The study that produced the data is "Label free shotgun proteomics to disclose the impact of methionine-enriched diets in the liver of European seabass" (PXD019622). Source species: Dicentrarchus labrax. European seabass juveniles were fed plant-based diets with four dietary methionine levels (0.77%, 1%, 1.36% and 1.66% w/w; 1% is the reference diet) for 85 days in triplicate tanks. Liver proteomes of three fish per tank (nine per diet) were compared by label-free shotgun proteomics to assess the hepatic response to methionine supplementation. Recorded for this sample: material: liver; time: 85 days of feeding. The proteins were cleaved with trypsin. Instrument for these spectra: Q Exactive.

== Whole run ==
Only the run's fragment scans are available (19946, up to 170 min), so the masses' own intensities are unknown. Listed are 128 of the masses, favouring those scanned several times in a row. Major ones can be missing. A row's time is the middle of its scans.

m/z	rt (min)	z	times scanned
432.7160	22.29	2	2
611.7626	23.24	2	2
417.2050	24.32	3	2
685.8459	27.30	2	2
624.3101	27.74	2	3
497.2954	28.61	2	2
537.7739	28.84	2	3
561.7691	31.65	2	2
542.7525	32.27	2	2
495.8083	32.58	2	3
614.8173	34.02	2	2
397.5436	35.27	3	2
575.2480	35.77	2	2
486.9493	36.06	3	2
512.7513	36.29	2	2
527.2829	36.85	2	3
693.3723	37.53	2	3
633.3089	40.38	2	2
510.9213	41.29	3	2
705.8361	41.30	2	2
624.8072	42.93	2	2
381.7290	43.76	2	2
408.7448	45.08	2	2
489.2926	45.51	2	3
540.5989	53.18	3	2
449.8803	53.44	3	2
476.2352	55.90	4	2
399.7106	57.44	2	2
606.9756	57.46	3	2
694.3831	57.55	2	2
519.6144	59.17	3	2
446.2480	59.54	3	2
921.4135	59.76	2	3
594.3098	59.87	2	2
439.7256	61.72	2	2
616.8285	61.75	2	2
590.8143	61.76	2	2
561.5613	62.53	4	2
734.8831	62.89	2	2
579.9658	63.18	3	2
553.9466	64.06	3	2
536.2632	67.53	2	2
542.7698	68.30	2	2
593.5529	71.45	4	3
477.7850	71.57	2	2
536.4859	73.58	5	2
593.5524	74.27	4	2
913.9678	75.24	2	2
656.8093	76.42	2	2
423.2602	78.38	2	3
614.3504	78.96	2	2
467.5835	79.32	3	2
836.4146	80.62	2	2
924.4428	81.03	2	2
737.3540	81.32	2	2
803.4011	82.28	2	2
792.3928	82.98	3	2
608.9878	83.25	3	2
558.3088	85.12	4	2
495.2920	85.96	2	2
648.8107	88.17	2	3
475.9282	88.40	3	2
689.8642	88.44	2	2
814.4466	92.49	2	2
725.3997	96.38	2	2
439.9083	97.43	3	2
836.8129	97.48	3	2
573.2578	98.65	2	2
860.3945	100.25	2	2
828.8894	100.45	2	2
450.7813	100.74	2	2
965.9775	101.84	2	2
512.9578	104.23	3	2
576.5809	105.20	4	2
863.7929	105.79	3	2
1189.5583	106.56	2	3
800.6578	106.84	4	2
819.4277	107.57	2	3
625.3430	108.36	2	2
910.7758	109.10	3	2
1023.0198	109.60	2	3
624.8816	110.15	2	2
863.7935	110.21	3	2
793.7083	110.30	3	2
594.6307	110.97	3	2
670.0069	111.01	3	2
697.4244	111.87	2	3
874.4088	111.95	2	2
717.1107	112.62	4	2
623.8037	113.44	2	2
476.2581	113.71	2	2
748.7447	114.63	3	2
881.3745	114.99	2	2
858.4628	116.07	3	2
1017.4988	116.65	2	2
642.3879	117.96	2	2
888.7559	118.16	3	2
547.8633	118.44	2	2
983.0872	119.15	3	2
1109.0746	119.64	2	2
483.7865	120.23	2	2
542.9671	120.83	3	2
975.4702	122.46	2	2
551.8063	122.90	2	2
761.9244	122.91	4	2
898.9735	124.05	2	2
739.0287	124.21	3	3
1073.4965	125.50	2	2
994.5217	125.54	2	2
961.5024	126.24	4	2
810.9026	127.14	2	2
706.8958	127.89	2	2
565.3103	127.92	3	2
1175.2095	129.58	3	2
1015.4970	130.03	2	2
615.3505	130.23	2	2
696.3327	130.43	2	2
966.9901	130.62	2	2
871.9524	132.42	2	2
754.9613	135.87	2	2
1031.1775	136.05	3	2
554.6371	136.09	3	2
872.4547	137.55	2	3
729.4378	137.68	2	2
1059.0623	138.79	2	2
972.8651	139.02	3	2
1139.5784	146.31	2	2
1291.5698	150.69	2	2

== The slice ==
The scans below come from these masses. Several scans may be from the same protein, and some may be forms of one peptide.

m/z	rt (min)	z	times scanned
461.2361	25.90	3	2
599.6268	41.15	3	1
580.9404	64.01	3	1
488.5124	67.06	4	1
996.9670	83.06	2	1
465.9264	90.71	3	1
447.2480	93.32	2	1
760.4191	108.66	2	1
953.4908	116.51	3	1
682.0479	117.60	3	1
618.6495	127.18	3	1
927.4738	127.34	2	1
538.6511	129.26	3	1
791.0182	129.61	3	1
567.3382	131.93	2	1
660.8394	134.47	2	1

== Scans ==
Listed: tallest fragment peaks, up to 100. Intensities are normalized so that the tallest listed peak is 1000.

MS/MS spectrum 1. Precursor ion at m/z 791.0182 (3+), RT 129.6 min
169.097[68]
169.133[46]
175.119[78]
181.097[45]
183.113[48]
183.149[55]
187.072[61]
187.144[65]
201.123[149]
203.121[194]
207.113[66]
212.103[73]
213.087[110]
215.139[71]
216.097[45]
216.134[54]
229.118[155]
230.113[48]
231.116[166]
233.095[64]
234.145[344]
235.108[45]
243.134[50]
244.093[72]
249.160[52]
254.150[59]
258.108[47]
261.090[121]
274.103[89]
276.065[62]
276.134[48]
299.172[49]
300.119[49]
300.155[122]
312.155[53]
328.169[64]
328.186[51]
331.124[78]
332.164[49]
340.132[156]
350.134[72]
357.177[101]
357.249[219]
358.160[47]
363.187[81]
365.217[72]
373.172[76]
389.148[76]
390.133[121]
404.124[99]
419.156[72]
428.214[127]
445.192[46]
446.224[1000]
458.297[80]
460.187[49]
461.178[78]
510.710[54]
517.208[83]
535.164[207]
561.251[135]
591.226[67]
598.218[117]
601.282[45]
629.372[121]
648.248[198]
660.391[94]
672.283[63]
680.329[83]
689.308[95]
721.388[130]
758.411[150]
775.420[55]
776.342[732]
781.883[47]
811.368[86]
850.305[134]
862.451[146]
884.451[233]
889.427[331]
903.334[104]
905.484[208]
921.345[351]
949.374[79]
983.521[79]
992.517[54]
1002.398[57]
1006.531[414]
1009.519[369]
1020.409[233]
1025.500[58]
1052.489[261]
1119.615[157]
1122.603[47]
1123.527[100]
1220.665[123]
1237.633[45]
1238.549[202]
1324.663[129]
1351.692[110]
Ranked matches: {"MC(cam)DQISDAVLDAYLSQDPDSK": "almost certain, 99%"}
Source protein: S-adenosylmethionine synthase (A0A8C4HQQ8)
Ions assigned:
| m/z | ion |
|---|---|
| 234.145 | y2 |
| 446.224 | y4 |
| 561.251 | y5 |
| 689.308 | y6 |
| 776.342 | y7 |
| 889.427 | y8 |
| 1052.489 | y9 |
| 1123.527 | y10 |
| 1238.549 | y11 |
| 535.164 | b4 |
| 648.248 | b5 |
| 850.305 | b7 |
| 921.345 | b8 |
| 1020.409 | b9 |
| 216.134 | y2-H2O |
| 428.214 | y4-H2O |
| 672.283 | y6-NH3 |
| 903.334 | b8-H2O |
| 1002.398 | b9-H2O |
| 274.103 | internal SDA |
| 300.119 | internal PDS |
| 300.155 | internal LDA |
| 328.186 | internal VLD |
| 331.124 | internal SQD |
| 350.134 | internal DAY |
| 357.177 | internal DQI |
| 373.172 | internal SDAV |
| 404.124 | internal C(cam)DQ |
| 517.208 | internal C(cam)DQI |
Likely co-fragmented peptide: MQEAMTQEVSDIFSDTTTPIK (3+, m/z 791.37): y3 357.249, b3 389.148, y4 458.297, b4 460.187, b5 591.226, y6 660.391, y7 775.420, y8 862.451, b8 949.374, y9 1009.519, y10 1122.603, y11 1237.633, y12 1324.663

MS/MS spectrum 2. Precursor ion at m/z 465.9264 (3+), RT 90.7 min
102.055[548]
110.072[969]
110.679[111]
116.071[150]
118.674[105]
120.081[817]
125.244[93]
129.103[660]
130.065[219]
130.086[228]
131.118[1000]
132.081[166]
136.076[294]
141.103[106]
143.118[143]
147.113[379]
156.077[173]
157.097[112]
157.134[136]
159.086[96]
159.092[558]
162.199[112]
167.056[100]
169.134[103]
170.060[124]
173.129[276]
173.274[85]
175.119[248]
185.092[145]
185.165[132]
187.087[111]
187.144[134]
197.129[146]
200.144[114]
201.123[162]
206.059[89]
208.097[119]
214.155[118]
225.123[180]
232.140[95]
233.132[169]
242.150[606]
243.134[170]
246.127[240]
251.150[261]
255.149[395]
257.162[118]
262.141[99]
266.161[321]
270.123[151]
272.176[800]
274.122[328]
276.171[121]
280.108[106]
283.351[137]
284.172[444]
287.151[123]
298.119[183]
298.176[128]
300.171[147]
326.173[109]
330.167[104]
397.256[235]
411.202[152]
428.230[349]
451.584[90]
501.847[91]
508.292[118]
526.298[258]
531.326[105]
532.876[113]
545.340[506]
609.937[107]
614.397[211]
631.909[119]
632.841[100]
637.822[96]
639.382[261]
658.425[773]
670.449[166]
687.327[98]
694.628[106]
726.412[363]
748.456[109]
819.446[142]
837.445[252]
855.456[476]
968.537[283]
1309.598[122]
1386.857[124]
Ranked matches: {"LQWIESIELHK": "almost certain, 99%"}
Source protein: Ceramide transfer protein (LOC127376616, A0A8C4IK67)
Ions assigned:
| m/z | ion |
|---|---|
| 147.113 | y1 |
| 284.172 | y2 |
| 397.256 | y3 |
| 526.298 | y4 |
| 639.382 | y5 |
| 726.412 | y6 |
| 855.456 | y7 |
| 968.537 | y8 |
| 242.150 | b2 |
| 428.230 | b3 |
| 129.103 | y1-H2O |
| 130.086 | y1-NH3 |
| 266.161 | y2-H2O |
| 508.292 | y4-H2O |
| 837.445 | y7-H2O |
| 632.841 | y10-H2O^2 |
| 225.123 | b2-NH3 |
| 411.202 | b3-NH3 |
| 214.155 | a2 |
| 330.167 | internal IES |
| 102.055 | imm E |
| 110.072 | imm H |
| 159.092 | imm W |

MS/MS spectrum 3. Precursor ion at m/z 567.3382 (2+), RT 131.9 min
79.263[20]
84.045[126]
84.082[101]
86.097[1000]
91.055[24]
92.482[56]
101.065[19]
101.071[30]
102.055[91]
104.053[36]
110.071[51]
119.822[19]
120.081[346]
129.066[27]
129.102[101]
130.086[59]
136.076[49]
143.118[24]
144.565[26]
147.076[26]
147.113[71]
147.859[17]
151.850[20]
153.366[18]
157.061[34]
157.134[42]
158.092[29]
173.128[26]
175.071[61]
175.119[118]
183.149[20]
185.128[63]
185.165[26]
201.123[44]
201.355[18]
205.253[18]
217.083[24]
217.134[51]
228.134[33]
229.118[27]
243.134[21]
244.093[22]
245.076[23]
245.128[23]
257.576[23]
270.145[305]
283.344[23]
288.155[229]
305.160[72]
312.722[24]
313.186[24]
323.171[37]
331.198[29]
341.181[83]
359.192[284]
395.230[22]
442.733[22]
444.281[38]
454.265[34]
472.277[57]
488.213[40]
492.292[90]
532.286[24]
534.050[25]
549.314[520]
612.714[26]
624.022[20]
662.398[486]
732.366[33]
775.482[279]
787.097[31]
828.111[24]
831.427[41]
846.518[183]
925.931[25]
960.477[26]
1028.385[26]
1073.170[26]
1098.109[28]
Ranked matches: {"SSLAILGGLFR": "almost certain, 99%"}
Source protein: Acyltransferase (mogat3b, A0A8C4IUJ5)
Ions assigned:
| m/z | ion |
|---|---|
| 175.119 | y1 |
| 492.292 | y4 |
| 549.314 | y5 |
| 662.398 | y6 |
| 775.482 | y7 |
| 846.518 | y8 |
| 175.071 | b2 |
| 288.155 | b3 |
| 359.192 | b4 |
| 472.277 | b5 |
| 158.092 | y1-NH3 |
| 305.160 | y2-NH3 |
| 532.286 | y5-NH3 |
| 157.061 | b2-H2O |
| 270.145 | b3-H2O |
| 341.181 | b4-H2O |
| 454.265 | b5-H2O |
| 147.076 | a2 |
| 331.198 | a4 |
| 444.281 | a5 |
| 157.134 | internal LA-CO |
| 173.128 | internal SL-CO |
| 185.128 | internal LA |
| 201.123 | internal SL |
| 228.134 | internal LGG |
| 86.097 | imm L/I |
| 120.081 | imm F |

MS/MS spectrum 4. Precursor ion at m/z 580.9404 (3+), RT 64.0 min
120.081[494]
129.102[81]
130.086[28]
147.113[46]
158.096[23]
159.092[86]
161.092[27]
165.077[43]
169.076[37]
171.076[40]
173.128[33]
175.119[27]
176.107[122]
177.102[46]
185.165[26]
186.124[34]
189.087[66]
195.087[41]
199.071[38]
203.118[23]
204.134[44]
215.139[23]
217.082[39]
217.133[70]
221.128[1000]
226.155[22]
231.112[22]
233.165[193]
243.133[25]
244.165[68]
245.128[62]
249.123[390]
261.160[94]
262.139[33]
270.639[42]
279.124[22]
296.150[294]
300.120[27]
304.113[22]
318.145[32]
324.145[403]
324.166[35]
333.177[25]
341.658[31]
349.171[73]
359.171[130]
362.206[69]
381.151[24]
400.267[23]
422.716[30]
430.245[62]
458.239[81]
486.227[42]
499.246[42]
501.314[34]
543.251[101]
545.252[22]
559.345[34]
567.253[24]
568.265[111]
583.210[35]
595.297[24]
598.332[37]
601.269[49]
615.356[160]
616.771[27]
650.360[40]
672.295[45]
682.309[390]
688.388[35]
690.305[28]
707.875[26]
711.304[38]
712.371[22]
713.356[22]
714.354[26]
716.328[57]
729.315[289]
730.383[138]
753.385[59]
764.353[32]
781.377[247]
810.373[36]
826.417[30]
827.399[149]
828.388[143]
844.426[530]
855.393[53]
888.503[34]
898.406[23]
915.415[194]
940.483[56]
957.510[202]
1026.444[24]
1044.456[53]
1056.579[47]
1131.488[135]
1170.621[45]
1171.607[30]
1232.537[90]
Ranked matches: {"TFLFTSESVGEGHSDK": "almost certain, 99%"}
Source protein: S-adenosylmethionine synthase (A0A8C4HQQ8)
Ions assigned:
| m/z | ion |
|---|---|
| 147.113 | y1 |
| 262.139 | y2 |
| 349.171 | y3 |
| 486.227 | y4 |
| 543.251 | y5 |
| 672.295 | y6 |
| 729.315 | y7 |
| 828.388 | y8 |
| 915.415 | y9 |
| 1044.456 | y10 |
| 1131.488 | y11 |
| 1232.537 | y12 |
| 616.771 | y12^2 |
| 690.305 | y13^2 |
| 249.123 | b2 |
| 362.206 | b3 |
| 129.102 | y1-H2O |
| 130.086 | y1-NH3 |
| 711.304 | y7-H2O |
| 810.373 | y8-H2O |
| 1026.444 | y10-H2O |
| 231.112 | b2-H2O |
| 221.128 | a2 |
| 304.113 | internal SES |
| 381.151 | internal GEGH |
| 120.081 | imm F |
Likely co-fragmented peptide: HWPFNVINDNTRPK (3+, m/z 579.97): y2 244.165, b2 324.145, y3 400.267, y4 501.314, b4 568.265, y5 615.356, b5 682.309, y6 730.383, b6 781.377, y7 844.426, y8 957.510, y9 1056.579, y10 1170.621

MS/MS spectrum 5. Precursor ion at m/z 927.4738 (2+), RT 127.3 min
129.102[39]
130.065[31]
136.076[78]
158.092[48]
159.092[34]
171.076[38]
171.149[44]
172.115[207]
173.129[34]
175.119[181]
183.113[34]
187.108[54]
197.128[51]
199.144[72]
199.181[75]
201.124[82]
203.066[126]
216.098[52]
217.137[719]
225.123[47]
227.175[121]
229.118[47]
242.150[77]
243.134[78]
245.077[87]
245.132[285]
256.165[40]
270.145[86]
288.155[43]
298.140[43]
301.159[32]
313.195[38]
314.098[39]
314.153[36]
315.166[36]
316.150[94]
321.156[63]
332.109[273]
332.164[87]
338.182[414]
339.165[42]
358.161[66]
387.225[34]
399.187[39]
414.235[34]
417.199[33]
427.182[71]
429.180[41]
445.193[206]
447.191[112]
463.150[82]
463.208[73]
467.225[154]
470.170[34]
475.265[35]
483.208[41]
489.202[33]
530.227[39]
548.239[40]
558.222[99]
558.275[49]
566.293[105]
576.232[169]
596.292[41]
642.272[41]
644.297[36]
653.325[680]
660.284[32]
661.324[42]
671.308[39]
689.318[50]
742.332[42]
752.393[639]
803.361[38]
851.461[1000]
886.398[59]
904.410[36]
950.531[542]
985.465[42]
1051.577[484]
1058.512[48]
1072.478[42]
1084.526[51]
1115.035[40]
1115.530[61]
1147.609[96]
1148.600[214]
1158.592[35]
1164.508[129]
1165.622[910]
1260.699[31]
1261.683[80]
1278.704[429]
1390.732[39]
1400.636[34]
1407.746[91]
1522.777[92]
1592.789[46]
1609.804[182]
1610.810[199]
Ranked matches: {"MLSDELNTVVVSVEYR": "almost certain, 99%"}
Source protein: Tumor necrosis factor ligand superfamily member 10 (A0A8C4H9Z6)
Ions assigned:
| m/z | ion |
|---|---|
| 175.119 | y1 |
| 338.182 | y2 |
| 467.225 | y3 |
| 566.293 | y4 |
| 653.325 | y5 |
| 752.393 | y6 |
| 851.461 | y7 |
| 950.531 | y8 |
| 1051.577 | y9 |
| 1165.622 | y10 |
| 1278.704 | y11 |
| 1407.746 | y12 |
| 1522.777 | y13 |
| 1609.804 | y14 |
| 245.132 | b2 |
| 332.164 | b3 |
| 447.191 | b4 |
| 576.232 | b5 |
| 689.318 | b6 |
| 803.361 | b7 |
| 904.410 | b8 |
| 158.092 | y1-NH3 |
| 321.156 | y2-NH3 |
| 1147.609 | y10-H2O |
| 1148.600 | y10-NH3 |
| 1260.699 | y11-H2O |
| 1261.683 | y11-NH3 |
| 1390.732 | y12-NH3 |
| 1592.789 | y14-NH3 |
| 314.153 | b3-H2O |
| 429.180 | b4-H2O |
| 558.222 | b5-H2O |
| 671.308 | b6-H2O |
| 886.398 | b8-H2O |
| 985.465 | b9-H2O |
| 1084.526 | b10-H2O |
| 217.137 | a2 |
| 548.239 | a5 |
| 661.324 | a6 |
| 171.149 | internal VV-CO |
| 173.129 | internal LS-CO |
| 183.113 | internal LS-H2O |
| 187.108 | internal VS |
| 199.144 | internal VV |
| 201.124 | internal LS |
| 203.066 | internal SD |
| 216.098 | internal NT |
| 225.123 | internal EL-H2O |
| 229.118 | internal VE |
| 243.134 | internal EL |
| 245.077 | internal DE |
| 298.140 | internal LSD-H2O |
| 314.098 | internal SDE-H2O |
| 315.166 | internal NTV |
| 316.150 | internal LSD |
| 332.109 | internal SDE |
| 358.161 | internal DEL |
| 414.235 | internal NTVV |
| 445.193 | internal LSDE |
| 136.076 | imm Y |
| 1610.810 | y14+i |

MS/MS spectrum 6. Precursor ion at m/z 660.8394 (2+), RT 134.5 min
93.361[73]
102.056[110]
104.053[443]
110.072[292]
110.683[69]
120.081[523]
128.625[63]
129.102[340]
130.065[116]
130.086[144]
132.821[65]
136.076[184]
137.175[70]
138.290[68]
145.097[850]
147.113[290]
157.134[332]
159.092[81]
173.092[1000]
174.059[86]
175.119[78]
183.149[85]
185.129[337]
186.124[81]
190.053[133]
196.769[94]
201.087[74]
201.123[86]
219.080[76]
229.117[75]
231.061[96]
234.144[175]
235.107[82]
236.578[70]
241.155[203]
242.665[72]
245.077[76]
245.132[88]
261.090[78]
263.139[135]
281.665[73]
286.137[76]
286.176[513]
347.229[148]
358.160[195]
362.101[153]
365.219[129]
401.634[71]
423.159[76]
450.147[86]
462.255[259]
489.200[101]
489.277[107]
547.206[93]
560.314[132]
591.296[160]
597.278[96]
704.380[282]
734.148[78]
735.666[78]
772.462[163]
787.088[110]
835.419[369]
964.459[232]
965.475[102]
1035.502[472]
Ranked matches: {"TALAEMLEDLSK": "almost certain, 99%"}
Source protein: Pyrin domain-containing protein (A0A8C4DGC6)
Ions assigned:
| m/z | ion |
|---|---|
| 147.113 | y1 |
| 234.144 | y2 |
| 347.229 | y3 |
| 462.255 | y4 |
| 591.296 | y5 |
| 704.380 | y6 |
| 835.419 | y7 |
| 964.459 | y8 |
| 1035.502 | y9 |
| 173.092 | b2 |
| 286.176 | b3 |
| 129.102 | y1-H2O |
| 130.086 | y1-NH3 |
| 145.097 | a2 |
| 157.134 | internal AL-CO |
| 185.129 | internal AL |
| 201.087 | internal AE |
| 201.123 | internal LS |
| 229.117 | internal DL |
| 245.077 | internal ED |
| 245.132 | internal ML |
| 261.090 | internal EM |
| 358.160 | internal LED |
| 489.200 | internal MLED |
| 102.056 | imm E |
| 104.053 | imm M |

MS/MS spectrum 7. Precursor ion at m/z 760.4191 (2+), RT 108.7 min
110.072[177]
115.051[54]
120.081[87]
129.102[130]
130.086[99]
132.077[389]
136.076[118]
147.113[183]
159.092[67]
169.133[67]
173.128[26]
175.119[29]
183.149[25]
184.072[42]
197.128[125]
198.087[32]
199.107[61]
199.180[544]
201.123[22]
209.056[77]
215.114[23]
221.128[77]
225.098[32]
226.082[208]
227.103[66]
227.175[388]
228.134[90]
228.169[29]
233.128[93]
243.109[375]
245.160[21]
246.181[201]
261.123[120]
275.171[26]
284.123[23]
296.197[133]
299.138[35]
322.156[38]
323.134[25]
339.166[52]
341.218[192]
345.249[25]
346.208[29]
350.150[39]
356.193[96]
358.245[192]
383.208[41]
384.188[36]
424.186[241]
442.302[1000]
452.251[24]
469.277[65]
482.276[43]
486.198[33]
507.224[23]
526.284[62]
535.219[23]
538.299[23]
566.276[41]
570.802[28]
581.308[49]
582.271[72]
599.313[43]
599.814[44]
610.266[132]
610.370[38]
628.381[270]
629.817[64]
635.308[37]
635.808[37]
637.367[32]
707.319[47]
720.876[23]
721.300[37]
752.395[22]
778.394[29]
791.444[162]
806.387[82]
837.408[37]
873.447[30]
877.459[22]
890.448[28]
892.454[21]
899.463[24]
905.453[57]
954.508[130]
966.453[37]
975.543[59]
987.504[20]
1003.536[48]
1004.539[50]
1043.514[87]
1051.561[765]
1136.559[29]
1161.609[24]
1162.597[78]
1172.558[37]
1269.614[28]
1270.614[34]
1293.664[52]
Ranked matches: {"LLNQPYYWPVVK": "almost certain, 99%"}
Source protein: Junction plakoglobin a (jupa, A0A8C4IMN9)
Ions assigned:
| m/z | ion |
|---|---|
| 147.113 | y1 |
| 246.181 | y2 |
| 345.249 | y3 |
| 442.302 | y4 |
| 628.381 | y5 |
| 791.444 | y6 |
| 954.508 | y7 |
| 1051.561 | y8 |
| 526.284 | y8^2 |
| 1293.664 | y10 |
| 227.175 | b2 |
| 341.218 | b3 |
| 469.277 | b4 |
| 892.454 | b7 |
| 129.102 | y1-H2O |
| 130.086 | y1-NH3 |
| 228.169 | y2-H2O |
| 1162.597 | y9-NH3 |
| 452.251 | b4-NH3 |
| 199.180 | a2 |
| 169.133 | internal PV-CO |
| 197.128 | internal PV |
| 215.114 | internal NQ-CO |
| 228.134 | internal LN |
| 233.128 | internal PY-CO |
| 243.109 | internal NQ |
| 261.123 | internal PY |
| 296.197 | internal PVV |
| 322.156 | internal YW-CO |
| 350.150 | internal YW |
| 356.193 | internal LNQ |
| 383.208 | internal WPV |
| 424.186 | internal PYY |
| 482.276 | internal WPVV |
| 610.266 | internal PYYW |
| 707.319 | internal PYYWP |
| 806.387 | internal PYYWPV |
| 136.076 | imm Y |
| 159.092 | imm W |

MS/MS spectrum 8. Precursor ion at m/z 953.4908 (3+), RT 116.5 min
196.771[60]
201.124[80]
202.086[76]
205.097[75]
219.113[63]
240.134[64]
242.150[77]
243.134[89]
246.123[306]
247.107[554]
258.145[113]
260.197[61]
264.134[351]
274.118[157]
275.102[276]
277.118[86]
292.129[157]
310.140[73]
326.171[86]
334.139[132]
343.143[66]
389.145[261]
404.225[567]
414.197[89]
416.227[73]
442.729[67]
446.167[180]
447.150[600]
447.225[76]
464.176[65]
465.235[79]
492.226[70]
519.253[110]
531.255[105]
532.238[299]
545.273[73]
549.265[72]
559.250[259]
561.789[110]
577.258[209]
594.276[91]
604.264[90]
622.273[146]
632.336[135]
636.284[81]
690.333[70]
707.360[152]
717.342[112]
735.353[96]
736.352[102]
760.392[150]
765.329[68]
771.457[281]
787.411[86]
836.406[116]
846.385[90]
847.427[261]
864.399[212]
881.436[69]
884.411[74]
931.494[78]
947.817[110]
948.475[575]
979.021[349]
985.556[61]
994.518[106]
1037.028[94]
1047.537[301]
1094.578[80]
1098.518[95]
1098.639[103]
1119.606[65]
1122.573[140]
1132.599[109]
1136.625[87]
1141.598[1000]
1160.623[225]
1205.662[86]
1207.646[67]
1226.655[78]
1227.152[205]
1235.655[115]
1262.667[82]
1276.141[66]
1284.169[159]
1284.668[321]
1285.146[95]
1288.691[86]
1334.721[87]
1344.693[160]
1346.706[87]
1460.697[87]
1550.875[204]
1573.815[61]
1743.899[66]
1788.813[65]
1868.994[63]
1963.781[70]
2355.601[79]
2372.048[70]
Ranked matches: {"QYN(deam)GIPLDGRPMNIQLVTSQIDTQR": "highly likely, 90%"}
Source protein: Aly/REF export factor (A0A8P4JZ39)
Ions assigned:
| m/z | ion |
|---|---|
| 404.225 | y3 |
| 519.253 | y4 |
| 632.336 | y5 |
| 760.392 | y6 |
| 847.427 | y7 |
| 948.475 | y8 |
| 1047.537 | y9 |
| 1160.623 | y10 |
| 1288.691 | y11 |
| 1743.899 | y15 |
| 979.021 | y17^2 |
| 1141.598 | y20^2 |
| 1226.655 | y22^2 |
| 1284.169 | y23^2 |
| 292.129 | b2 |
| 464.176 | b4 |
| 577.258 | b5 |
| 787.411 | b7 |
| 1132.599 | y20-H2O^2 |
| 274.118 | b2-H2O |
| 275.102 | b2-NH3 |
| 389.145 | b3-H2O |
| 446.167 | b4-H2O |
| 447.150 | b4-NH3 |
| 559.250 | b5-H2O |
| 884.411 | b8-H2O |
| 1098.518 | b10-NH3 |
| 549.265 | b10-H2O^2 |
| 264.134 | a2 |
| 947.817 | precursor-NH3^3 |
| 201.124 | internal VT |
| 242.150 | internal IQ |
| 326.171 | internal PLD |
| 343.143 | internal PMN |
| 1227.152 | y22^2+i |
| 1284.668 | y23^2+i |

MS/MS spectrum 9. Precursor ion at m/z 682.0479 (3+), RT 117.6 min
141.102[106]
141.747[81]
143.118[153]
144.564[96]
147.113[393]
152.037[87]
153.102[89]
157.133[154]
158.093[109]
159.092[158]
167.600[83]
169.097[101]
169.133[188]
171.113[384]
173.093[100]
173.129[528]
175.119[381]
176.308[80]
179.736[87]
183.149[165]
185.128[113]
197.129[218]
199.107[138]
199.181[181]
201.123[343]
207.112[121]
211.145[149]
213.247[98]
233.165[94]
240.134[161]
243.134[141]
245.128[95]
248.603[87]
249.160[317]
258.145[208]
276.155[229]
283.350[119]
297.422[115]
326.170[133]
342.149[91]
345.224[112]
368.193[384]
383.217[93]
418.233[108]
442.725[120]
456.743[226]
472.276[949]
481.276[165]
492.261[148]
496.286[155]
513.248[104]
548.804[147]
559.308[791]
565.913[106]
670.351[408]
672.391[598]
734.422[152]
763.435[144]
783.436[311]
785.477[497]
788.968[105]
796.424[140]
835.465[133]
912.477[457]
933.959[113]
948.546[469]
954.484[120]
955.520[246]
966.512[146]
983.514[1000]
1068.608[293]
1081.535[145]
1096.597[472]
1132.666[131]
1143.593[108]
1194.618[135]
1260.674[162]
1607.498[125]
Ranked matches: {"REPISSLEAIYLISPVEK": "almost certain, 99%"}
Source protein: Syntaxin binding protein 2 (stxbp2, A0A8C4H195)
Ions assigned:
| m/z | ion |
|---|---|
| 147.113 | y1 |
| 276.155 | y2 |
| 472.276 | y4 |
| 559.308 | y5 |
| 672.391 | y6 |
| 785.477 | y7 |
| 948.546 | y8 |
| 1132.666 | y10 |
| 496.286 | b4 |
| 670.351 | b6 |
| 783.436 | b7 |
| 912.477 | b8 |
| 456.743 | b8^2 |
| 983.514 | b9 |
| 492.261 | b9^2 |
| 1096.597 | b10 |
| 548.804 | b10^2 |
| 835.465 | b15^2 |
| 258.145 | y2-H2O |
| 240.134 | b4-NH3^2 |
| 383.217 | b7-H2O^2 |
| 955.520 | a9 |
| 1068.608 | a10 |
| 157.133 | internal AI-CO |
| 169.133 | internal PV-CO |
| 173.129 | internal IS-CO |
| 183.149 | internal PI-CO |
| 185.128 | internal AI |
| 197.129 | internal PV |
| 201.123 | internal IS |
| 211.145 | internal PI |
| 243.134 | internal LE |
| 326.170 | internal PVE |

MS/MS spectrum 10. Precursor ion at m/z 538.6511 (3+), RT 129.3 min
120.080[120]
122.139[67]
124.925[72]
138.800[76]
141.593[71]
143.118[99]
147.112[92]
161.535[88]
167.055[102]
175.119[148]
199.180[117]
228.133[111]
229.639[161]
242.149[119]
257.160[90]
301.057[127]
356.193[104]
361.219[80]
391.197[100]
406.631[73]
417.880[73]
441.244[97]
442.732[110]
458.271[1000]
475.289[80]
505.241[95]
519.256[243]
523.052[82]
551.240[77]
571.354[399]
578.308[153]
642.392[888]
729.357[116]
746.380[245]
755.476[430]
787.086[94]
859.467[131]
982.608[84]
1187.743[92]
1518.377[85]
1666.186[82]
Ranked matches: {"LQNYINILALPSVR": "almost certain, 99%"}
Source protein: Protein phosphatase 1 regulatory subunit 21 (ppp1r21, A0A8C4EMT4)
Ions assigned:
| m/z | ion |
|---|---|
| 175.119 | y1 |
| 361.219 | y3 |
| 458.271 | y4 |
| 229.639 | y4^2 |
| 571.354 | y5 |
| 642.392 | y6 |
| 755.476 | y7 |
| 982.608 | y9 |
| 242.149 | b2 |
| 356.193 | b3 |
| 519.256 | b4 |
| 746.380 | b6 |
| 859.467 | b7 |
| 257.160 | y2-NH3 |
| 441.244 | y4-NH3 |
| 729.357 | b6-NH3 |
| 228.133 | internal IN |
| 391.197 | internal NYI |
| 505.241 | internal NYIN |

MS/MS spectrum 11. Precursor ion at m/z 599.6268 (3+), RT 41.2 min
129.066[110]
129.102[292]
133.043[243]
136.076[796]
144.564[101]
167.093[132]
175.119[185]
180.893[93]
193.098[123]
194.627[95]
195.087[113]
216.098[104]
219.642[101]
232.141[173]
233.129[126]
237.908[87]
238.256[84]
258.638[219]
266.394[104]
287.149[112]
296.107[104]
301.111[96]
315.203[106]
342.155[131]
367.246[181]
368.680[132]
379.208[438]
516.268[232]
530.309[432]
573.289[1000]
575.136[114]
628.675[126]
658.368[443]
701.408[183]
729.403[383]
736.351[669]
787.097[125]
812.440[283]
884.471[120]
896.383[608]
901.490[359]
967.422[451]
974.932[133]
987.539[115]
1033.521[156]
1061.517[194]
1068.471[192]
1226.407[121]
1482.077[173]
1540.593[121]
Ranked matches: {"RPIYQATAC(cam)YGHFGR": "almost certain, 99%"}
Source protein: S-adenosylmethionine synthase (A0A8C4HQQ8)
Ions assigned:
| m/z | ion |
|---|---|
| 175.119 | y1 |
| 232.141 | y2 |
| 379.208 | y3 |
| 516.268 | y4 |
| 258.638 | y4^2 |
| 573.289 | y5 |
| 287.149 | y5^2 |
| 736.351 | y6 |
| 368.680 | y6^2 |
| 896.383 | y7 |
| 967.422 | y8 |
| 1068.471 | y9 |
| 367.246 | b3 |
| 530.309 | b4 |
| 658.368 | b5 |
| 729.403 | b6 |
| 901.490 | b8 |
| 1061.517 | b9 |
| 812.440 | b7-H2O |
| 884.471 | b8-NH3 |
| 701.408 | a6 |
| 1033.521 | a9 |
| 167.093 | internal GH-CO |
| 195.087 | internal GH |
| 342.155 | internal GHF |
| 133.043 | imm C(cam) |
| 136.076 | imm Y |

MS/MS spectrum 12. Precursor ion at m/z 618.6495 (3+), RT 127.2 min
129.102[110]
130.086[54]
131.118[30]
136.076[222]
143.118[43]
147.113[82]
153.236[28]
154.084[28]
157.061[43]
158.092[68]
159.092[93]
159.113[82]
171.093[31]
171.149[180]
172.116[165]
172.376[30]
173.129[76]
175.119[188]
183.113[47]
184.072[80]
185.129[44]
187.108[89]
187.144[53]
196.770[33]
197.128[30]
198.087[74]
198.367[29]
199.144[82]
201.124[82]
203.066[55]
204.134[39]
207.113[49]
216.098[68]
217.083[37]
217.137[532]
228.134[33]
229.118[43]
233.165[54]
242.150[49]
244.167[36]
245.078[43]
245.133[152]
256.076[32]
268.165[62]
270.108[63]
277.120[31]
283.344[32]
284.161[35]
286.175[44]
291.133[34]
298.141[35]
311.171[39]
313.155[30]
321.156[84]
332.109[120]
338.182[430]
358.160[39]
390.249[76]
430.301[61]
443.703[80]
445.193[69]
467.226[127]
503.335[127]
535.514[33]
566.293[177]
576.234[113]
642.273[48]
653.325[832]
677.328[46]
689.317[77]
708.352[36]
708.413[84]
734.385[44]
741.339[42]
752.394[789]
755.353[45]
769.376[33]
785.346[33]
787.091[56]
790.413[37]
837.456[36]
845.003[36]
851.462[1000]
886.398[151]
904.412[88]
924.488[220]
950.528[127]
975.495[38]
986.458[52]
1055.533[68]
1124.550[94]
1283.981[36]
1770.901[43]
Same neutral mass as scan 5, in a different charge state and at about the same time. Recurring here: scan 5's y1, y2, y3, y4, y5, y6, y7 and y8.
Ranked matches: {"MLSDELNTVVVSVEYR": "almost certain, 99%"}
Source protein: Tumor necrosis factor ligand superfamily member 10 (A0A8C4H9Z6)
Ions assigned:
| m/z | ion |
|---|---|
| 175.119 | y1 |
| 338.182 | y2 |
| 467.226 | y3 |
| 566.293 | y4 |
| 653.325 | y5 |
| 752.394 | y6 |
| 851.462 | y7 |
| 950.528 | y8 |
| 245.133 | b2 |
| 576.234 | b5 |
| 689.317 | b6 |
| 904.412 | b8 |
| 158.092 | y1-NH3 |
| 321.156 | y2-NH3 |
| 734.385 | y6-H2O |
| 785.346 | b7-H2O |
| 886.398 | b8-H2O |
| 986.458 | b9-NH3 |
| 217.137 | a2 |
| 159.113 | internal VS-CO |
| 171.149 | internal VV-CO |
| 173.129 | internal LS-CO |
| 183.113 | internal LS-H2O |
| 187.108 | internal VS |
| 198.087 | internal NT-H2O |
| 199.144 | internal VV |
| 201.124 | internal LS |
| 203.066 | internal SD |
| 216.098 | internal NT |
| 217.083 | internal DE-CO |
| 228.134 | internal LN |
| 229.118 | internal VE |
| 245.078 | internal DE |
| 268.165 | internal VVS-H2O |
| 286.175 | internal VVS |
| 332.109 | internal SDE |
| 358.160 | internal DEL |
| 445.193 | internal LSDE |
| 136.076 | imm Y |

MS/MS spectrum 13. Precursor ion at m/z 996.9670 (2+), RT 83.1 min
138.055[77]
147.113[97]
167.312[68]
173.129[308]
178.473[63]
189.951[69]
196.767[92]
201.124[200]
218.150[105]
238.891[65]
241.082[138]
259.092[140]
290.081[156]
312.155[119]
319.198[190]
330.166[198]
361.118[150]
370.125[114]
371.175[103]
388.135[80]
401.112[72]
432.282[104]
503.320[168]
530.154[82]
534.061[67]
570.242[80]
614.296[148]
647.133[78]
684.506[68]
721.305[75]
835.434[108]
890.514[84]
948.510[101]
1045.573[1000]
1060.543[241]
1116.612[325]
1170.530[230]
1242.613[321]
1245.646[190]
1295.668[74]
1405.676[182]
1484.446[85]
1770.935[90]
Ranked matches: {"SLEEEC(cam)EAPLC(cam)TAALTAK": "almost certain, 99%"}
Source protein: Protein phosphatase 1 regulatory subunit 21 (ppp1r21, A0A8C4EMT4)
Ions assigned:
| m/z | ion |
|---|---|
| 147.113 | y1 |
| 218.150 | y2 |
| 319.198 | y3 |
| 432.282 | y4 |
| 503.320 | y5 |
| 835.434 | y8 |
| 948.510 | y9 |
| 1045.573 | y10 |
| 1116.612 | y11 |
| 1245.646 | y12 |
| 1405.676 | y13 |
| 201.124 | b2 |
| 330.166 | b3 |
| 312.155 | b3-H2O |
| 570.242 | b5-H2O |
| 173.129 | a2 |
| 241.082 | internal EE-H2O |
| 259.092 | internal EE |
| 290.081 | internal EC(cam) |
| 361.118 | internal C(cam)EA |
| 370.125 | internal EEE-H2O |
| 371.175 | internal PLC(cam) |
| 388.135 | internal EEE |
| 614.296 | internal PLC(cam)TAA |

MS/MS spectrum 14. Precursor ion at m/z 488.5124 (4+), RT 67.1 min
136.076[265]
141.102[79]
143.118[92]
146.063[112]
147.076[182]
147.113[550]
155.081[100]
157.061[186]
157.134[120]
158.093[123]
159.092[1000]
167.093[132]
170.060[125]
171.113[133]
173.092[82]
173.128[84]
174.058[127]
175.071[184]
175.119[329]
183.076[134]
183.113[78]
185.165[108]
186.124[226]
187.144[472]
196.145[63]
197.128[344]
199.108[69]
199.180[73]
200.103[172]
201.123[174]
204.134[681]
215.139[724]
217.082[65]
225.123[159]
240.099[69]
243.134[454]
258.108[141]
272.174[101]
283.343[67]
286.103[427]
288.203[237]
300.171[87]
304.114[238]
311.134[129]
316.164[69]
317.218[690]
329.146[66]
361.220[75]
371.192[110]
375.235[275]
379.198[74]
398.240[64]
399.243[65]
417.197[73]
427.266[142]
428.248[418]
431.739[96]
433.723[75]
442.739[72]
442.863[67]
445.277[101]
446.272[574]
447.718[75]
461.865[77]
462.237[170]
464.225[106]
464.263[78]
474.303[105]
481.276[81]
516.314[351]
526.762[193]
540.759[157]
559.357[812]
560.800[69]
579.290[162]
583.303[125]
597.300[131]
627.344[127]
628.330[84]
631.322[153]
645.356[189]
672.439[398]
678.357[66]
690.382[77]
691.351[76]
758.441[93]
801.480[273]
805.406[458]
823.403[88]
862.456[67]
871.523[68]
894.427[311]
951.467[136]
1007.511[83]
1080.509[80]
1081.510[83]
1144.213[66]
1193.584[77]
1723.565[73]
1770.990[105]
Ranked matches: {"LEQEKEHWLLEAQLGK": "almost certain, 99%"}
Source protein: Protein phosphatase 1 regulatory subunit 21 (ppp1r21, A0A8C4EMT4)
Ions assigned:
| m/z | ion |
|---|---|
| 147.113 | y1 |
| 204.134 | y2 |
| 317.218 | y3 |
| 445.277 | y4 |
| 516.314 | y5 |
| 645.356 | y6 |
| 758.441 | y7 |
| 871.523 | y8 |
| 243.134 | b2 |
| 371.192 | b3 |
| 628.330 | b5 |
| 894.427 | b7 |
| 447.718 | b7^2 |
| 1080.509 | b8 |
| 540.759 | b8^2 |
| 1193.584 | b9 |
| 597.300 | b9^2 |
| 583.303 | b14^3 |
| 186.124 | y2-H2O |
| 427.266 | y4-H2O |
| 428.248 | y4-NH3 |
| 627.344 | y6-H2O |
| 225.123 | b2-H2O |
| 215.139 | a2 |
| 311.134 | internal EAQ-H2O |
| 329.146 | internal EAQ |
| 159.092 | imm W |
| 1081.510 | b8+i |

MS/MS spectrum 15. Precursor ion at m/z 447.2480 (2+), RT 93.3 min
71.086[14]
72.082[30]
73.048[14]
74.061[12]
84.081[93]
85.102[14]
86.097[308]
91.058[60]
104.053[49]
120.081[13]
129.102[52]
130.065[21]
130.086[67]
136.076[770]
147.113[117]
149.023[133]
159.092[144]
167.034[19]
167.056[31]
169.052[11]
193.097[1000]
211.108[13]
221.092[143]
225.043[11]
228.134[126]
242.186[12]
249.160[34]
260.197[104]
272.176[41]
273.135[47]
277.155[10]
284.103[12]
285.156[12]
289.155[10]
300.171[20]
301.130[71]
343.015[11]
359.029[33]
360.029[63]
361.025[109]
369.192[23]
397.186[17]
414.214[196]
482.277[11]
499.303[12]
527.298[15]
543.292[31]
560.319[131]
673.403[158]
Ranked matches: {"GYLNWLK": "highly likely, 95%"}
Source protein: Tumor necrosis factor ligand superfamily member 10 (A0A8C4H9Z6)
Ions assigned:
| m/z | ion |
|---|---|
| 147.113 | y1 |
| 260.197 | y2 |
| 560.319 | y4 |
| 673.403 | y5 |
| 221.092 | b2 |
| 129.102 | y1-H2O |
| 130.086 | y1-NH3 |
| 242.186 | y2-H2O |
| 543.292 | y4-NH3 |
| 193.097 | a2 |
| 228.134 | internal LN |
| 249.160 | internal YL-CO |
| 272.176 | internal WL-CO |
| 273.135 | internal NW-CO |
| 277.155 | internal YL |
| 300.171 | internal WL |
| 301.130 | internal NW |
| 414.214 | internal LNW |
| 527.298 | internal LNWL |
| 84.081 | imm K-NH3 |
| 86.097 | imm L/I |
| 136.076 | imm Y |
| 159.092 | imm W |

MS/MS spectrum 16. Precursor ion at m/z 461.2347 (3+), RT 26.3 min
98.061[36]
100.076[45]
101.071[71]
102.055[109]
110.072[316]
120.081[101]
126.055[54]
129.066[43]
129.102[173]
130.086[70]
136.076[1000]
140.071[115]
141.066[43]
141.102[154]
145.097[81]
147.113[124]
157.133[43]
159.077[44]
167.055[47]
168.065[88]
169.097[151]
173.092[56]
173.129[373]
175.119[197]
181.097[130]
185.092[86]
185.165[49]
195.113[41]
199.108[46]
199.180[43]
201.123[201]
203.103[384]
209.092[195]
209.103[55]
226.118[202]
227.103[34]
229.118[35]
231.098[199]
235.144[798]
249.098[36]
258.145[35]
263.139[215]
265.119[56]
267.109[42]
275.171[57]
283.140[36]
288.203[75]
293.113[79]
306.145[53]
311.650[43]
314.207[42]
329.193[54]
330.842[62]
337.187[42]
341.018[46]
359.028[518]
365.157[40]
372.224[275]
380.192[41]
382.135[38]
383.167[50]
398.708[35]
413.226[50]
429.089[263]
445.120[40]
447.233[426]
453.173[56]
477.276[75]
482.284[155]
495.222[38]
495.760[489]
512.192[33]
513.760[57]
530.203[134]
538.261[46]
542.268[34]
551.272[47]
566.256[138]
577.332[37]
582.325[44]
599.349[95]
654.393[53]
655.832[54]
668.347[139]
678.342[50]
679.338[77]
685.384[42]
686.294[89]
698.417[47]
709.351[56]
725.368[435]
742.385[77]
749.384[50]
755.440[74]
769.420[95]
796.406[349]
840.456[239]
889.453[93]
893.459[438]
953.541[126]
Ranked matches: {"VYEPPAGGEGHLR": "almost certain, 99%"}
Source protein: Tumor necrosis factor ligand superfamily member 10 (A0A8C4H9Z6)
Ions assigned:
| m/z | ion |
|---|---|
| 175.119 | y1 |
| 288.203 | y2 |
| 482.284 | y4 |
| 668.347 | y6 |
| 725.368 | y7 |
| 796.406 | y8 |
| 398.708 | y8^2 |
| 893.459 | y9 |
| 447.233 | y9^2 |
| 495.760 | y10^2 |
| 330.842 | y10^3 |
| 263.139 | b2 |
| 551.272 | y11-H2O^2 |
| 235.144 | a2 |
| 226.118 | internal PAG |
| 283.140 | internal PAGG |
| 380.192 | internal PPAGG |
| 102.055 | imm E |
| 110.072 | imm H |
| 136.076 | imm Y |

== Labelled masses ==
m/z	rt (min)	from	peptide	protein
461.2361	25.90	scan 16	VYEPPAGGEGHLR	Tumor necrosis factor ligand superfamily member 10 (A0A8C4H9Z6)
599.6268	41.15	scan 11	RPIYQATAC(cam)YGHFGR	S-adenosylmethionine synthase (A0A8C4HQQ8)
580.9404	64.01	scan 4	TFLFTSESVGEGHSDK	S-adenosylmethionine synthase (A0A8C4HQQ8)
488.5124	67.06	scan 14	LEQEKEHWLLEAQLGK	ppp1r21
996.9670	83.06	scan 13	SLEEEC(cam)EAPLC(cam)TAALTAK	ppp1r21
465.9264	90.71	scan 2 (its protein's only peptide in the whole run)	LQWIESIELHK	Ceramide transfer protein (A0A8C4IK67) (rests on one peptide)
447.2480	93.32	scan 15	GYLNWLK	Tumor necrosis factor ligand superfamily member 10 (A0A8C4H9Z6)
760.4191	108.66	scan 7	LLNQPYYWPVVK	jupa
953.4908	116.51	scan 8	QYN(deam)GIPLDGRPMNIQLVTSQIDTQR	Aly/REF export factor (A0A8P4JZ39)
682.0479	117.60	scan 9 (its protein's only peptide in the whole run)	REPISSLEAIYLISPVEK	stxbp2 (rests on one peptide)
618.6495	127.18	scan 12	MLSDELNTVVVSVEYR	Tumor necrosis factor ligand superfamily member 10 (A0A8C4H9Z6)
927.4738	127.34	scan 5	MLSDELNTVVVSVEYR	Tumor necrosis factor ligand superfamily member 10 (A0A8C4H9Z6)
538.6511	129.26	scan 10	LQNYINILALPSVR	ppp1r21
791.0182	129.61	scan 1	MC(cam)DQISDAVLDAYLSQDPDSK	S-adenosylmethionine synthase (A0A8C4HQQ8)
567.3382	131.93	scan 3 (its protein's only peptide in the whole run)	SSLAILGGLFR	mogat3b (rests on one peptide)
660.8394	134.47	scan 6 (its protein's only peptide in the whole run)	TALAEMLEDLSK	Pyrin domain-containing protein (A0A8C4DGC6) (rests on one peptide)

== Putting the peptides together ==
- Scans 1, 4 and 11: 3 peptides of S-adenosylmethionine synthase (A0A8C4HQQ8). These scans cover residues 19-55 and 370-384 of its 397 residues.
- Scans 5, 12, 15 and 16: 3 peptides of Tumor necrosis factor ligand superfamily member 10 (A0A8C4H9Z6). These scans cover residues 99-111, 138-153 and 405-411 of its 738 residues.
- Scans 10, 13 and 14: 3 peptides of Protein phosphatase 1 regulatory subunit 21 (ppp1r21, A0A8C4EMT4). These scans cover residues 364-381, 399-412 and 575-590 of its 785 residues.